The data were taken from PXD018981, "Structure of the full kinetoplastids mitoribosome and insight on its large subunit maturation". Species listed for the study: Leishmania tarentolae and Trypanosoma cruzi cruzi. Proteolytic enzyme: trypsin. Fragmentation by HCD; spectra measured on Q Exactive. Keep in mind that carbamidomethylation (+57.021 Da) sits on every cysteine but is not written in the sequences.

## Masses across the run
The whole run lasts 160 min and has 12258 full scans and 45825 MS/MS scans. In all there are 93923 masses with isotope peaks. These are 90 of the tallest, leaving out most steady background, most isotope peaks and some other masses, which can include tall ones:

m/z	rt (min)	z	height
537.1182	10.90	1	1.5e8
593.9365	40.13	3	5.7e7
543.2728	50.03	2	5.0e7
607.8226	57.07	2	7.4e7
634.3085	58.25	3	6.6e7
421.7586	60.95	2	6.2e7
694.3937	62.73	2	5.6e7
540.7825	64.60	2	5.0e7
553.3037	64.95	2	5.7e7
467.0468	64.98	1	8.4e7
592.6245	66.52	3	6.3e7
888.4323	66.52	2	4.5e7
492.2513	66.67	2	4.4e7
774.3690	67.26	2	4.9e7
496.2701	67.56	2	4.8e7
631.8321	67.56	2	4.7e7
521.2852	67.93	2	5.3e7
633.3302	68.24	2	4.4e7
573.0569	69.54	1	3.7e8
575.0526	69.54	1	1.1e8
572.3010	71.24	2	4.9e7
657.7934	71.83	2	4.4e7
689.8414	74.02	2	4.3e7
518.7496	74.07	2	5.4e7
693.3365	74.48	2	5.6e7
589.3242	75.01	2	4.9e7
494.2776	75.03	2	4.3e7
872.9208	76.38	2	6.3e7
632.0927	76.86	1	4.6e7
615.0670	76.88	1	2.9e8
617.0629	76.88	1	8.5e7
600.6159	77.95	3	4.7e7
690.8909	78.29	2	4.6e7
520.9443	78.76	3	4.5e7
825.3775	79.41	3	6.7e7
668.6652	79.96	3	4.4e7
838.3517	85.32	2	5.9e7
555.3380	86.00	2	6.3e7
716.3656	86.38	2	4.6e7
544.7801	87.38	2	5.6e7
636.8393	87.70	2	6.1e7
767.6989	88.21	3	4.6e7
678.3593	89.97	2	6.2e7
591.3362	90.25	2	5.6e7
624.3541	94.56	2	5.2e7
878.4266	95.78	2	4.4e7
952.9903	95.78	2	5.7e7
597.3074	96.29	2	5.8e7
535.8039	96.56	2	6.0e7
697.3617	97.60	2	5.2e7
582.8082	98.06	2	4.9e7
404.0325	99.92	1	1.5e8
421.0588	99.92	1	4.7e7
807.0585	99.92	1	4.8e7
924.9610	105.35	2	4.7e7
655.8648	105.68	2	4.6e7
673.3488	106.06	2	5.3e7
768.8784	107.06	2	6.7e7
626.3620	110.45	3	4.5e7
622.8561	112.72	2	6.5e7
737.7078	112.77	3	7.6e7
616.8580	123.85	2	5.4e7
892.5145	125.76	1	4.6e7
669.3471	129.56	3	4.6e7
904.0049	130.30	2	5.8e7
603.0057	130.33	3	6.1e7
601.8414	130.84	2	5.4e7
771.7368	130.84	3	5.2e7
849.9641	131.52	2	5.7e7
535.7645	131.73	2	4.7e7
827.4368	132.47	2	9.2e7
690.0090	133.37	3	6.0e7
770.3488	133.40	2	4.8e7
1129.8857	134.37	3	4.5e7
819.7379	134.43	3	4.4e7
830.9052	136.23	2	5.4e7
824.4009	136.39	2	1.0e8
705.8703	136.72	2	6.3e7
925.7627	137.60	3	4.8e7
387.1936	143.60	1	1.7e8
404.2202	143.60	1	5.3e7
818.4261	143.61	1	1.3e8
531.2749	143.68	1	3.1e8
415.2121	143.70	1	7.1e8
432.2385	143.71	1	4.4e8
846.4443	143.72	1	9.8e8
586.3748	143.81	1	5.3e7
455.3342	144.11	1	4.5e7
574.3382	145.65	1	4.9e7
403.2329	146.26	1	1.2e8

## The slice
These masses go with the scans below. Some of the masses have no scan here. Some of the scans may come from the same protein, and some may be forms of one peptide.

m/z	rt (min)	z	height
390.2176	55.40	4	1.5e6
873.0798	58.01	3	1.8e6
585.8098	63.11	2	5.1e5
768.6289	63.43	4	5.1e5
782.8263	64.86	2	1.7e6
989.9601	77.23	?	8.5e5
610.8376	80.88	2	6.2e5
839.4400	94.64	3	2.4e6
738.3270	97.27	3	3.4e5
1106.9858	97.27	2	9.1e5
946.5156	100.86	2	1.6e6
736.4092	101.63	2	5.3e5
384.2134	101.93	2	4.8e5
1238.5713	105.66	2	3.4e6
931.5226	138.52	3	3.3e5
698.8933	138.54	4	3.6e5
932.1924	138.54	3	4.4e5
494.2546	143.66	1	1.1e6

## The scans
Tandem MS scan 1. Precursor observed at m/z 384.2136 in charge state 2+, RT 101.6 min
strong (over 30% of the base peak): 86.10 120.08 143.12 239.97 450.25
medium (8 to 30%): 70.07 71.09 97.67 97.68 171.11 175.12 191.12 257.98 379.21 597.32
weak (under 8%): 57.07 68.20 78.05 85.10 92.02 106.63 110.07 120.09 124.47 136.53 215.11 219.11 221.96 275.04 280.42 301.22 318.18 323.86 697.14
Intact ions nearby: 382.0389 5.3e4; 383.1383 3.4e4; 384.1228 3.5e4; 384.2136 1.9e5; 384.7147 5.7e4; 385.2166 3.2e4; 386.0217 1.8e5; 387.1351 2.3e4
Proposed peptides:
1. GLFAFGR, probability 0.98
Source protein: rRNA adenine N(6)-methyltransferase (LtaPh_3508900, A0A640KTY2)
Matched peaks: immonium L/I (86.10), immonium F (120.08), a2 (143.12), b2 (171.11), y1 (175.12), FA-CO internal (191.12), y2-NH3 (215.11), FA internal (219.11), b3 (318.18), y3 (379.21), y4 (450.25), y5 (597.32)

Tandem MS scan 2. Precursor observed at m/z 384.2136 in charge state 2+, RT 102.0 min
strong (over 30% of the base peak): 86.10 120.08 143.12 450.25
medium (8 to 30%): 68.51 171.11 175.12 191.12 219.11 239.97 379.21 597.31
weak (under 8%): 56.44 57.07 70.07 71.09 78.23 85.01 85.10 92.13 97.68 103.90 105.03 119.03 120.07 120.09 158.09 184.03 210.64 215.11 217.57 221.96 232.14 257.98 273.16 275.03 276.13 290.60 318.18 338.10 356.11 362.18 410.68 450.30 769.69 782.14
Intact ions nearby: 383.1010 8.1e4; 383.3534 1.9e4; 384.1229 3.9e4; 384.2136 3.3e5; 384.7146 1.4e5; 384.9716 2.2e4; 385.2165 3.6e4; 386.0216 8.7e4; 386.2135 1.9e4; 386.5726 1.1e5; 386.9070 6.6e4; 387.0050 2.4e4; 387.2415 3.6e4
The same precursor as scan 1 and at about the same time. Recurring here: that scan's b2, b3, y1, y3, y4 and y5.
Proposed peptides:
1. GLFAFGR, probability 0.99
Source protein: rRNA adenine N(6)-methyltransferase (LtaPh_3508900, A0A640KTY2)
Matched peaks: immonium L/I (86.10), immonium F (120.08), a2 (143.12), y1-NH3 (158.09), b2 (171.11), y1 (175.12), FA-CO internal (191.12), y2-NH3 (215.11), FA internal (219.11), y2 (232.14), AFG internal (276.13), b3 (318.18), y3-NH3 (362.18), y3 (379.21), y4 (450.25), y5 (597.31)

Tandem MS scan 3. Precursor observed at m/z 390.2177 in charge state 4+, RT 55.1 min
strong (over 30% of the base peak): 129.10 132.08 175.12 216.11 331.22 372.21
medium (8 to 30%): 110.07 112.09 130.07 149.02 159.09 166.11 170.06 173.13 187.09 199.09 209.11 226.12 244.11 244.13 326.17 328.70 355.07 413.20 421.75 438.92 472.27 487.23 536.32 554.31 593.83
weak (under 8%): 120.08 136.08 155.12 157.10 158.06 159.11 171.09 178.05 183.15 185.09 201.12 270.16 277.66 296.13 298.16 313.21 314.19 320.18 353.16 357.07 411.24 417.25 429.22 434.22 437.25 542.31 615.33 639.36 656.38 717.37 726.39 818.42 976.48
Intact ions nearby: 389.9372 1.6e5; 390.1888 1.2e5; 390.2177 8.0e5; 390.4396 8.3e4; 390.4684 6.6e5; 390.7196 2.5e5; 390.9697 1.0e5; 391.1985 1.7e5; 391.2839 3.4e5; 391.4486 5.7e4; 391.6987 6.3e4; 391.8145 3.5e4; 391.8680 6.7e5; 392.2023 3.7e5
Proposed peptides: no confident match

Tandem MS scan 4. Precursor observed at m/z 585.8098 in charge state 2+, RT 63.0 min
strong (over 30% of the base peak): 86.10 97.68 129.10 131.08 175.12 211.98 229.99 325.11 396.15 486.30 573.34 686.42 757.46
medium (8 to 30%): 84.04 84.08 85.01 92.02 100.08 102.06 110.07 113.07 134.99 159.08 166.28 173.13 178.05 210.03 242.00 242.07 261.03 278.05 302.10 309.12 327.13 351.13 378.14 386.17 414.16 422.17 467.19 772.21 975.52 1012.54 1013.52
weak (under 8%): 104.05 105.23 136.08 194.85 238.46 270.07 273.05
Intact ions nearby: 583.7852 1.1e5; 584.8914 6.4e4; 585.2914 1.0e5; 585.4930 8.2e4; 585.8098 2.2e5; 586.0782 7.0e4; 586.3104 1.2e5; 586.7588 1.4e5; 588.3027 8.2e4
Proposed peptides: unassigned

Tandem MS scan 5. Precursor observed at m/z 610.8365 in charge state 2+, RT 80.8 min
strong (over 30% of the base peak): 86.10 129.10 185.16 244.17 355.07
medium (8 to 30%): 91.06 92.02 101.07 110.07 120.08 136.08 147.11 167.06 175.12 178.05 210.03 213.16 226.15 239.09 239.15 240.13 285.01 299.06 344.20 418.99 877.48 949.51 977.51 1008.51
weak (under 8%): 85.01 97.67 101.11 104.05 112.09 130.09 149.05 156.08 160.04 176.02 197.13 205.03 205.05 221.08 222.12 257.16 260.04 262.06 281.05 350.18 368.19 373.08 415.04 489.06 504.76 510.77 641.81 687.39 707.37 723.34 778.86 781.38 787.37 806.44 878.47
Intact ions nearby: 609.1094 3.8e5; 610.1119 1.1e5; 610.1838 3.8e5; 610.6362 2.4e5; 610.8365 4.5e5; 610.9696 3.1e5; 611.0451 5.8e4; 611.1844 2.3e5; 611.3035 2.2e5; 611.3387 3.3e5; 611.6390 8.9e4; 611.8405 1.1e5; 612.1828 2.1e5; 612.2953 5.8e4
Proposed peptides: unidentified

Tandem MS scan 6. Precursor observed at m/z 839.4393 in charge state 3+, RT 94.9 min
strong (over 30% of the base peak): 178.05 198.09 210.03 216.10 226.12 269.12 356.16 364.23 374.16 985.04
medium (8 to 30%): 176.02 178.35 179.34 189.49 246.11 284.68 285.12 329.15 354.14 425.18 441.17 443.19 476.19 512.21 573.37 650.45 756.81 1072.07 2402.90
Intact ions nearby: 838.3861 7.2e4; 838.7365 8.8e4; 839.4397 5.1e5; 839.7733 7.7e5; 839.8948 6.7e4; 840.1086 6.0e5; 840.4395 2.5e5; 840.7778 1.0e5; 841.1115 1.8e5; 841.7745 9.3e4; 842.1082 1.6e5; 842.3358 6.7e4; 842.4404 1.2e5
Proposed peptides:
1. GASASSSPQSAAPVVLPPLRCPGGPR, probability 0.60
Source protein: rRNA adenine N(6)-methyltransferase (LtaPh_3508900, A0A640KTY2), if the peptide is right
Matched peaks: b3-H2O (198.09), b3 (216.10), SAS internal (246.11), b4-H2O (269.12), b5-H2O (356.16), b5 (374.16), b6-H2O (443.19), y19++ (985.04), y21++ (1072.07)

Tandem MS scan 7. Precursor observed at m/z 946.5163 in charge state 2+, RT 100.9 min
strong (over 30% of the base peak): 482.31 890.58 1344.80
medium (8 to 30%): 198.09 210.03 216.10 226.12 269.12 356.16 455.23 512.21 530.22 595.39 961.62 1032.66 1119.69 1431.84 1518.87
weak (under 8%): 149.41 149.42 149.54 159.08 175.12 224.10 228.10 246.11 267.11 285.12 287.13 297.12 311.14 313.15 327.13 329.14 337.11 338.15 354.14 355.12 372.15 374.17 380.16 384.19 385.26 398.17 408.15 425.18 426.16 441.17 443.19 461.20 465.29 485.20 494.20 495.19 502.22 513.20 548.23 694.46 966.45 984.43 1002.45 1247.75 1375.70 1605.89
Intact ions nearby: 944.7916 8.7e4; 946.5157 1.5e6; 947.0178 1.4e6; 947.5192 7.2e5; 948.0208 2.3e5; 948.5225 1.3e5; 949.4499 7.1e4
Proposed peptides:
1. GASASSSPQSAAPVVLPPLR, probability 0.99
Source protein: rRNA adenine N(6)-methyltransferase (LtaPh_3508900, A0A640KTY2)
Matched peaks: AS internal (159.08), y1 (175.12), b3-H2O (198.09), b3 (216.10), PQ internal (226.12), SAS-H2O internal (228.10), SAS internal (246.11), b4-H2O (269.12), b4 (287.13), SPQ internal (313.15), b5-H2O (356.16), b5 (374.17), PQSA internal (384.19), y3 (385.26), b6-H2O (443.19), b6 (461.20), y4-NH3 (465.29), y4 (482.31), b7-H2O (530.22), b7 (548.23), y5 (595.39), y6 (694.46), y8 (890.58), y9 (961.62), b12-H2O (984.43), b12 (1002.45), y10 (1032.66), y11 (1119.69), y12 (1247.75), y13 (1344.80), y14 (1431.84), y15 (1518.87), y16 (1605.89)

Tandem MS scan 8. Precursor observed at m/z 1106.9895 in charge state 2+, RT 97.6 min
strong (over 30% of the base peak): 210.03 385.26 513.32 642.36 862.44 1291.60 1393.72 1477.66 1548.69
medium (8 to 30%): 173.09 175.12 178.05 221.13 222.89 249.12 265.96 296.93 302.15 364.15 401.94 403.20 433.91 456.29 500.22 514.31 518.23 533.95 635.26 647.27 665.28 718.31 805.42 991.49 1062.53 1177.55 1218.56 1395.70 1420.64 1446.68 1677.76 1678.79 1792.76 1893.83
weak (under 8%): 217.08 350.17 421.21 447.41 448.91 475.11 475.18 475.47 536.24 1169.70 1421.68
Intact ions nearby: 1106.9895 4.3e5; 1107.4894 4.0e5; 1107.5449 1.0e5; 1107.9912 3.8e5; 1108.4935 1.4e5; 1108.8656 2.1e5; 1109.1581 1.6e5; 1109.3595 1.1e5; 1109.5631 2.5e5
Proposed peptides:
1. ATFTDEAGENDAEGYEGAPLR, probability 0.99
Source protein: rRNA adenine N(6)-methyltransferase (LtaPh_3508900, A0A640KTY2)
Matched peaks: b2 (173.09), y1 (175.12), TD internal (217.08), TF-CO internal (221.13), TF internal (249.12), b3-H2O (302.15), TFT internal (350.17), FTD internal (364.15), y3 (385.26), b4-H2O (403.20), b4 (421.21), y4 (456.29), y5 (513.32), b5-H2O (518.23), b5 (536.24), y6 (642.36), b6-H2O (647.27), b6 (665.28), b7-H2O (718.31), y7 (805.42), y8 (862.44), y9 (991.49), y10 (1062.53), y11 (1177.55), y12 (1291.60), y13 (1420.64), y14 (1477.66), y15 (1548.69), y16 (1677.76), y17 (1792.76), y18 (1893.83)

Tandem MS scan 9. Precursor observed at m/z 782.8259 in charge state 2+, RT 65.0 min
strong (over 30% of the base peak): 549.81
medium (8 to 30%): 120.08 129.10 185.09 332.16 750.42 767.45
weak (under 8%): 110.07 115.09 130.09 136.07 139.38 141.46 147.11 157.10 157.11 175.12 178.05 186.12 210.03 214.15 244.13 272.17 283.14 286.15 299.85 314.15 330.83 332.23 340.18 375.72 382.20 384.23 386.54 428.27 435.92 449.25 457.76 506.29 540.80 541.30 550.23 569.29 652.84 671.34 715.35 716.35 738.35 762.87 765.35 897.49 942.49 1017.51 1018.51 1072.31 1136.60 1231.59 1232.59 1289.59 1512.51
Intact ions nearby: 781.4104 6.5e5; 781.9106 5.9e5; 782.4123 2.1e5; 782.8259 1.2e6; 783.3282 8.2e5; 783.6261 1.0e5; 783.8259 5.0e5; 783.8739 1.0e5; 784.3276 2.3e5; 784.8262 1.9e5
Proposed peptides: not identified

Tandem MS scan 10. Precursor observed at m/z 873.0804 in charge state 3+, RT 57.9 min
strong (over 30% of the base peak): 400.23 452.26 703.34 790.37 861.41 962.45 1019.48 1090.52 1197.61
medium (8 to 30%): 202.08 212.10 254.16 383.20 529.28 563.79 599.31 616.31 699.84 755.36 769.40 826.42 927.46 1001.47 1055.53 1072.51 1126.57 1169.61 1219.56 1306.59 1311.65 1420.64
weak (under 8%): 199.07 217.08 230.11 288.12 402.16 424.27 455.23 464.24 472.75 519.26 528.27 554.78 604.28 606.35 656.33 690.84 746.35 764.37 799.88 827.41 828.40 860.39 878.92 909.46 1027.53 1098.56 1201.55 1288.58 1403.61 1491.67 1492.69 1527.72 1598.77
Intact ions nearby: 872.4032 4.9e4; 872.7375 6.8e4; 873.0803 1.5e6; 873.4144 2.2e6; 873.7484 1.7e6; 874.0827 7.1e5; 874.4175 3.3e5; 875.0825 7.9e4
Proposed peptides:
1. RPPTPGYGTQAANSEAGTASSSEPQR, probability 0.99
Source protein: rRNA adenine N(6)-methyltransferase (LtaPh_3508900, A0A640KTY2)
Matched peaks: SE-H2O internal (199.07), NS internal (202.08), TQ-H2O internal (212.10), SE internal (217.08), TQ internal (230.11), b2 (254.16), SEA internal (288.12), y3-NH3 (383.20), y3 (400.23), ANSE internal (402.16), a4 (424.27), b4 (452.26), b9-H2O++ (455.23), b9++ (464.24), b10-H2O++ (519.26), b10++ (528.27), y4 (529.28), b11-H2O++ (554.78), b11++ (563.79), b12++ (599.31), PGYGTQ internal (604.28), y5 (616.31), b13++ (656.33), b14-H2O++ (690.84), b14++ (699.84), y6 (703.34), y15++ (746.35), b15-H2O++ (755.36), b15++ (764.37), b7 (769.40), y7 (790.37), b16++ (799.88), b8 (826.42), b17++ (828.40), y8 (861.41), b18++ (878.92), b9-H2O (909.46), b9 (927.46), y9 (962.45), b21++ (1001.47), y10 (1019.48), a10 (1027.53), b10 (1055.53), y11-H2O (1072.51), y11 (1090.52), b11 (1126.57), a12 (1169.61), b12 (1197.61), y12-H2O (1201.55), y12 (1219.56), y13-H2O (1288.58), y13 (1306.59), b13 (1311.65), y14-NH3 (1403.61), y14 (1420.64), y15 (1491.67), b15 (1527.72), b16 (1598.77)

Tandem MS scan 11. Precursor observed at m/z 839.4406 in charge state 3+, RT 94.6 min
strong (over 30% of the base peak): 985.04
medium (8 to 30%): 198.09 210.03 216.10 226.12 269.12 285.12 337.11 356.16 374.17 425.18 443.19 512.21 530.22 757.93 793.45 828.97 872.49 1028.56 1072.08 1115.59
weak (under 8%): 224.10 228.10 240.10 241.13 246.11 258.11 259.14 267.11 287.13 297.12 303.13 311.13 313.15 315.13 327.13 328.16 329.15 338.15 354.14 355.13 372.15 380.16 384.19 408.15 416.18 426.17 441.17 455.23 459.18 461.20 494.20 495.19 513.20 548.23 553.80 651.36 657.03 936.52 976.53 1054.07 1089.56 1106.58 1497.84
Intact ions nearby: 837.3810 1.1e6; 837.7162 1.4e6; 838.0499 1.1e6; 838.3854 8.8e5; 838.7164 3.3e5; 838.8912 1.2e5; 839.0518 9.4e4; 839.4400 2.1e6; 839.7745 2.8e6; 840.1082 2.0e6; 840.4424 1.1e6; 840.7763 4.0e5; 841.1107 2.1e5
Relative to scan 7, this peptide measures about 624.28 Da heavier. The peaks in common include that scan's b3, b4, b5, b6 and b7. Moved by the same mass: that scan's y4 to 1106.58 (y10 here).
Proposed peptides:
1. GASASSSPQSAAPVVLPPLRCPGGPR, probability 0.90
Source protein: rRNA adenine N(6)-methyltransferase (LtaPh_3508900, A0A640KTY2)
Matched peaks: b3-H2O (198.09), b3 (216.10), PQ internal (226.12), SAS-H2O internal (228.10), SAS internal (246.11), a4 (259.14), b4-H2O (269.12), b4 (287.13), SPQ internal (313.15), b5-H2O (356.16), b5 (374.17), b6-H2O (443.19), PQSAA internal (455.23), b6 (461.20), b7-H2O (530.22), b7 (548.23), y10++ (553.80), y12-NH3++ (651.36), y14++ (757.93), y15++ (793.45), y16++ (828.97), y17++ (872.49), y18++ (936.52), y19-NH3++ (976.53), y19++ (985.04), y20++ (1028.56), y21++ (1072.08), y10-NH3 (1089.56), y10 (1106.58), y22++ (1115.59), y14-NH3 (1497.84)

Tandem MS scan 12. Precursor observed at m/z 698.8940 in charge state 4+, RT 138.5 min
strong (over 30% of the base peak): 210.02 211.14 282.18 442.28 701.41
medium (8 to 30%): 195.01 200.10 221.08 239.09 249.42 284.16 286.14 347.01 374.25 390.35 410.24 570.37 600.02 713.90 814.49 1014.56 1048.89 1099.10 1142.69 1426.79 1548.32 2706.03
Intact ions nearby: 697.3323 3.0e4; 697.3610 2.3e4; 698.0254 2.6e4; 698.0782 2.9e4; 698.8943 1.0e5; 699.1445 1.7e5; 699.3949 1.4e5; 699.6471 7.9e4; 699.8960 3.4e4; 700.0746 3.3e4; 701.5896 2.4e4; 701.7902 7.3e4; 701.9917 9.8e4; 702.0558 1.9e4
Proposed peptides:
1. SVPLAQGLDASTLIHFTNLLMKPGLR, probability 0.90
Source protein: rRNA adenine N(6)-methyltransferase (LtaPh_3508900, A0A640KTY2)
Matched peaks: AQ internal (200.10), PL internal (211.14), PLA internal (282.18), b3 (284.16), GLD internal (286.14), PLAQ internal (410.24), y4 (442.28), y5 (570.37), y6 (701.41), y12++ (713.90), y7 (814.49), y20++ (1099.10), y10 (1142.69), y12 (1426.79)

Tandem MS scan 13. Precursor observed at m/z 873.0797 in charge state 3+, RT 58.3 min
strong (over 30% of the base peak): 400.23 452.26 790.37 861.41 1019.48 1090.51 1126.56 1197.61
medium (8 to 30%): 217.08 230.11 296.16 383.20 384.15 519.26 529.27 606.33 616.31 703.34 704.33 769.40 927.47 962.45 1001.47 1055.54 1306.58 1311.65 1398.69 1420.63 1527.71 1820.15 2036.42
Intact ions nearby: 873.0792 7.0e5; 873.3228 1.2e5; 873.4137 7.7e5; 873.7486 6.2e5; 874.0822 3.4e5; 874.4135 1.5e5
The same precursor as scan 10 and at about the same time. Recurring here: scan 10's y6, y7, y8, y9, y10, y11, y13 and y14.
Proposed peptides:
1. RPPTPGYGTQAANSEAGTASSSEPQR, probability 0.99
Source protein: rRNA adenine N(6)-methyltransferase (LtaPh_3508900, A0A640KTY2)
Matched peaks: SE internal (217.08), TQ internal (230.11), PPT internal (296.16), y3-NH3 (383.20), y3 (400.23), b4 (452.26), b10-H2O++ (519.26), y4 (529.27), b6 (606.33), y5 (616.31), y6 (703.34), b7 (769.40), y7 (790.37), y8 (861.41), b9 (927.47), y9 (962.45), b21++ (1001.47), y10 (1019.48), b10 (1055.54), y11 (1090.51), b11 (1126.56), b12 (1197.61), y13 (1306.58), b13 (1311.65), b14 (1398.69), y14 (1420.63), b15 (1527.71)

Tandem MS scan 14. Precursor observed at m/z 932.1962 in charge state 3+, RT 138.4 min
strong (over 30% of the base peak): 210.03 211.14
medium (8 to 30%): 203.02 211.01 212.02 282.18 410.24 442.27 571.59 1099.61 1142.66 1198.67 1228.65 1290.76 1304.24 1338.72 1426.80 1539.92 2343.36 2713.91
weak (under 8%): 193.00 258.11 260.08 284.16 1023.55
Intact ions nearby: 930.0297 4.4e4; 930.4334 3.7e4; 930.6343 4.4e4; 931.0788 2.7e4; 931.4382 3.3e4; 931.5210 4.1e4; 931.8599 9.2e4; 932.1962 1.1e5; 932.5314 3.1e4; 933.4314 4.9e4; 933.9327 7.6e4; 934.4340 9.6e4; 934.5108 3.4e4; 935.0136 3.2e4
Proposed peptides:
1. SVPLAQGLDASTLIHFTNLLMKPGLR as its M+2 isotope, probability 0.60
Source protein: rRNA adenine N(6)-methyltransferase (LtaPh_3508900, A0A640KTY2), if the peptide is right
Matched peaks: b3 (284.16), y4 (442.27), y10 (1142.66), y22++ (1198.67), y12 (1426.80)

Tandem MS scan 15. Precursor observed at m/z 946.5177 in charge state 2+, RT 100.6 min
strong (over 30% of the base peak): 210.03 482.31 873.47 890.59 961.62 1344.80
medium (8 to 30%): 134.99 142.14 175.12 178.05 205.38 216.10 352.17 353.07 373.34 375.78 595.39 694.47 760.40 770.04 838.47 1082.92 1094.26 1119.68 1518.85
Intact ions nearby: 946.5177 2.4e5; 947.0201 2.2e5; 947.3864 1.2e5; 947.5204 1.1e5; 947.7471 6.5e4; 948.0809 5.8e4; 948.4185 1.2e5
Same precursor as scan 7 and at about the same time. Shared peaks include scan 7's y4, y5, y6, y8, y9, y11, y13 and y15.
Proposed peptides:
1. GASASSSPQSAAPVVLPPLR, probability 0.99
Source protein: rRNA adenine N(6)-methyltransferase (LtaPh_3508900, A0A640KTY2)
Matched peaks: y1 (175.12), b3 (216.10), y4 (482.31), y5 (595.39), y6 (694.47), y18-H2O++ (873.47), y8 (890.59), y9 (961.62), y11 (1119.68), y13 (1344.80), y15 (1518.85)

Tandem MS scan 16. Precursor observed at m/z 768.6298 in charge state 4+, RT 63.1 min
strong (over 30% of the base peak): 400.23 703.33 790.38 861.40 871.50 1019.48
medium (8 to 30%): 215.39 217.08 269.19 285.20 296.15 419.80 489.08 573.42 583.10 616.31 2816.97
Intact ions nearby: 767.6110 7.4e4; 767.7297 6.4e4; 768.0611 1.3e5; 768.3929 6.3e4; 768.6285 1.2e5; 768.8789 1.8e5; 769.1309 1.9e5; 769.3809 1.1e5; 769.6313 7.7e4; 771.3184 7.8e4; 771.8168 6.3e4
Compared with scan 10, this peptide measures about 454.27 Da heavier. Recurring here: that scan's y3, y5, y6, y7, y8 and y10.
Proposed peptides:
1. ANIRRPPTPGYGTQAANSEAGTASSSEPQR, probability 0.60
Source protein: rRNA adenine N(6)-methyltransferase (LtaPh_3508900, A0A640KTY2), if the peptide is right
Matched peaks: SE internal (217.08), y3 (400.23), y5 (616.31), y6 (703.33), y7 (790.38), y8 (861.40), y10 (1019.48)

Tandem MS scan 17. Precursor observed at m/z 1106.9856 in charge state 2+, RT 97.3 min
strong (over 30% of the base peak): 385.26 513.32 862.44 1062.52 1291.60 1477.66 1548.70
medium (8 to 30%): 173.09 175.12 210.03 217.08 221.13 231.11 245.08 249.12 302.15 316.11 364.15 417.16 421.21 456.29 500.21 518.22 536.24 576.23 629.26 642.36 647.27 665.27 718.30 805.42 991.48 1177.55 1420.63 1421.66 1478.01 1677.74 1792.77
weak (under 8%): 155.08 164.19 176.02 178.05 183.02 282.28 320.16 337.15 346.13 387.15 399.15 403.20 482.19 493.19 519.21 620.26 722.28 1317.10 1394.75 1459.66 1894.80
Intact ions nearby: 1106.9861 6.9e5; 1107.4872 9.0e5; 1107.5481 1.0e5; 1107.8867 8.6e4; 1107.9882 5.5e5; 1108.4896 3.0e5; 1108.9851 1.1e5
The same precursor as scan 8 and at about the same time. Recurring here: scan 8's y10, y11, y12, y13, y14, y15, y16 and y17.
Proposed peptides:
1. ATFTDEAGENDAEGYEGAPLR, probability 0.99
Source protein: rRNA adenine N(6)-methyltransferase (LtaPh_3508900, A0A640KTY2)
Matched peaks: b2-H2O (155.08), b2 (173.09), y1 (175.12), TD internal (217.08), TF-CO internal (221.13), TF-H2O internal (231.11), DE internal (245.08), TF internal (249.12), b3-H2O (302.15), DEA internal (316.11), b3 (320.16), FTD internal (364.15), y3 (385.26), EAGE internal (387.15), b4-H2O (403.20), TDEA internal (417.16), b4 (421.21), y4 (456.29), FTDE internal (493.19), y5 (513.32), b5-H2O (518.22), b5 (536.24), y6 (642.36), b6-H2O (647.27), b6 (665.27), b7-H2O (718.30), y7 (805.42), y8 (862.44), y9 (991.48), y10 (1062.52), y11 (1177.55), y12 (1291.60), y13 (1420.63), y14-H2O (1459.66), y14 (1477.66), y15 (1548.70), y16 (1677.74), y17 (1792.77)

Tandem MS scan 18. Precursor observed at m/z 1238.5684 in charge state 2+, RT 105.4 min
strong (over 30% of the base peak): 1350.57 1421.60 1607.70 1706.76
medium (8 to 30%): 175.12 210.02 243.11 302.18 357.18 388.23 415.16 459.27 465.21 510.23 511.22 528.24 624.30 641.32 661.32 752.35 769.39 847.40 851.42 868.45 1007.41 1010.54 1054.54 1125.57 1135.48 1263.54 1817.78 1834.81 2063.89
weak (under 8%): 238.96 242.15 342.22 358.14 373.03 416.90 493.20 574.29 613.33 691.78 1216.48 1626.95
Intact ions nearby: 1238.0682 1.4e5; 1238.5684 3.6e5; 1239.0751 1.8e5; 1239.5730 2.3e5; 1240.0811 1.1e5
Proposed peptides: no confident match
Several fragments fit a peptide of similar m/z: LGNQDIQVWASQQCGESDANVR [z=2] - y1 (175.12), y3 (388.23), y4 (459.27), b5 (528.24), y5 (574.29), b6 (641.32), y6 (661.32), y8 (847.40), b8 (868.45), b9 (1054.54), b10 (1125.57), y10 (1135.48), y11 (1263.54), y12 (1350.57), y13 (1421.60), y14 (1607.70), y15 (1706.76), y16 (1834.81)

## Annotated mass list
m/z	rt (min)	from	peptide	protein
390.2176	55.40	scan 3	unknown	-
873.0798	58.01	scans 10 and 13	RPPTPGYGTQAANSEAGTASSSEPQR	rRNA adenine N(6)-methyltransferase (A0A640KTY2)
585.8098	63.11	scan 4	unknown	-
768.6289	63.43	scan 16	ANIRRPPTPGYGTQAANSEAGTASSSEPQR (uncertain)	rRNA adenine N(6)-methyltransferase (A0A640KTY2), if the peptide is right
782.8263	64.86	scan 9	unknown	-
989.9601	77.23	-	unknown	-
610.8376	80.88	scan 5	unknown	-
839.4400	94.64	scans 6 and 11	GASASSSPQSAAPVVLPPLRCPGGPR	rRNA adenine N(6)-methyltransferase (A0A640KTY2)
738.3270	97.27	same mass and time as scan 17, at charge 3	ATFTDEAGENDAEGYEGAPLR	rRNA adenine N(6)-methyltransferase (A0A640KTY2)
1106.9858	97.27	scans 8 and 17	ATFTDEAGENDAEGYEGAPLR	rRNA adenine N(6)-methyltransferase (A0A640KTY2)
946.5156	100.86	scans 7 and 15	GASASSSPQSAAPVVLPPLR	rRNA adenine N(6)-methyltransferase (A0A640KTY2)
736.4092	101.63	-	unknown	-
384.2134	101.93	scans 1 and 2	GLFAFGR	rRNA adenine N(6)-methyltransferase (A0A640KTY2)
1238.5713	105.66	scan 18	unknown	-
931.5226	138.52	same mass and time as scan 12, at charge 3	SVPLAQGLDASTLIHFTNLLMKPGLR	rRNA adenine N(6)-methyltransferase (A0A640KTY2)
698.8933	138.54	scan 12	SVPLAQGLDASTLIHFTNLLMKPGLR	rRNA adenine N(6)-methyltransferase (A0A640KTY2)
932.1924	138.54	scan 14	SVPLAQGLDASTLIHFTNLLMKPGLR as its M+2 isotope (uncertain)	rRNA adenine N(6)-methyltransferase (A0A640KTY2), if the peptide is right
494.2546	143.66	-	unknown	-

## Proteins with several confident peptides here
- Scans 1, 2, 7, 8, 10, 11, 12, 13, 15 and 17: 6 peptides of rRNA adenine N(6)-methyltransferase (LtaPh_3508900, A0A640KTY2). These scans cover residues 171-196, 323-369, 454-460 and 525-550 of its 631 residues. Scans 6, 14 and 16 may belong here too.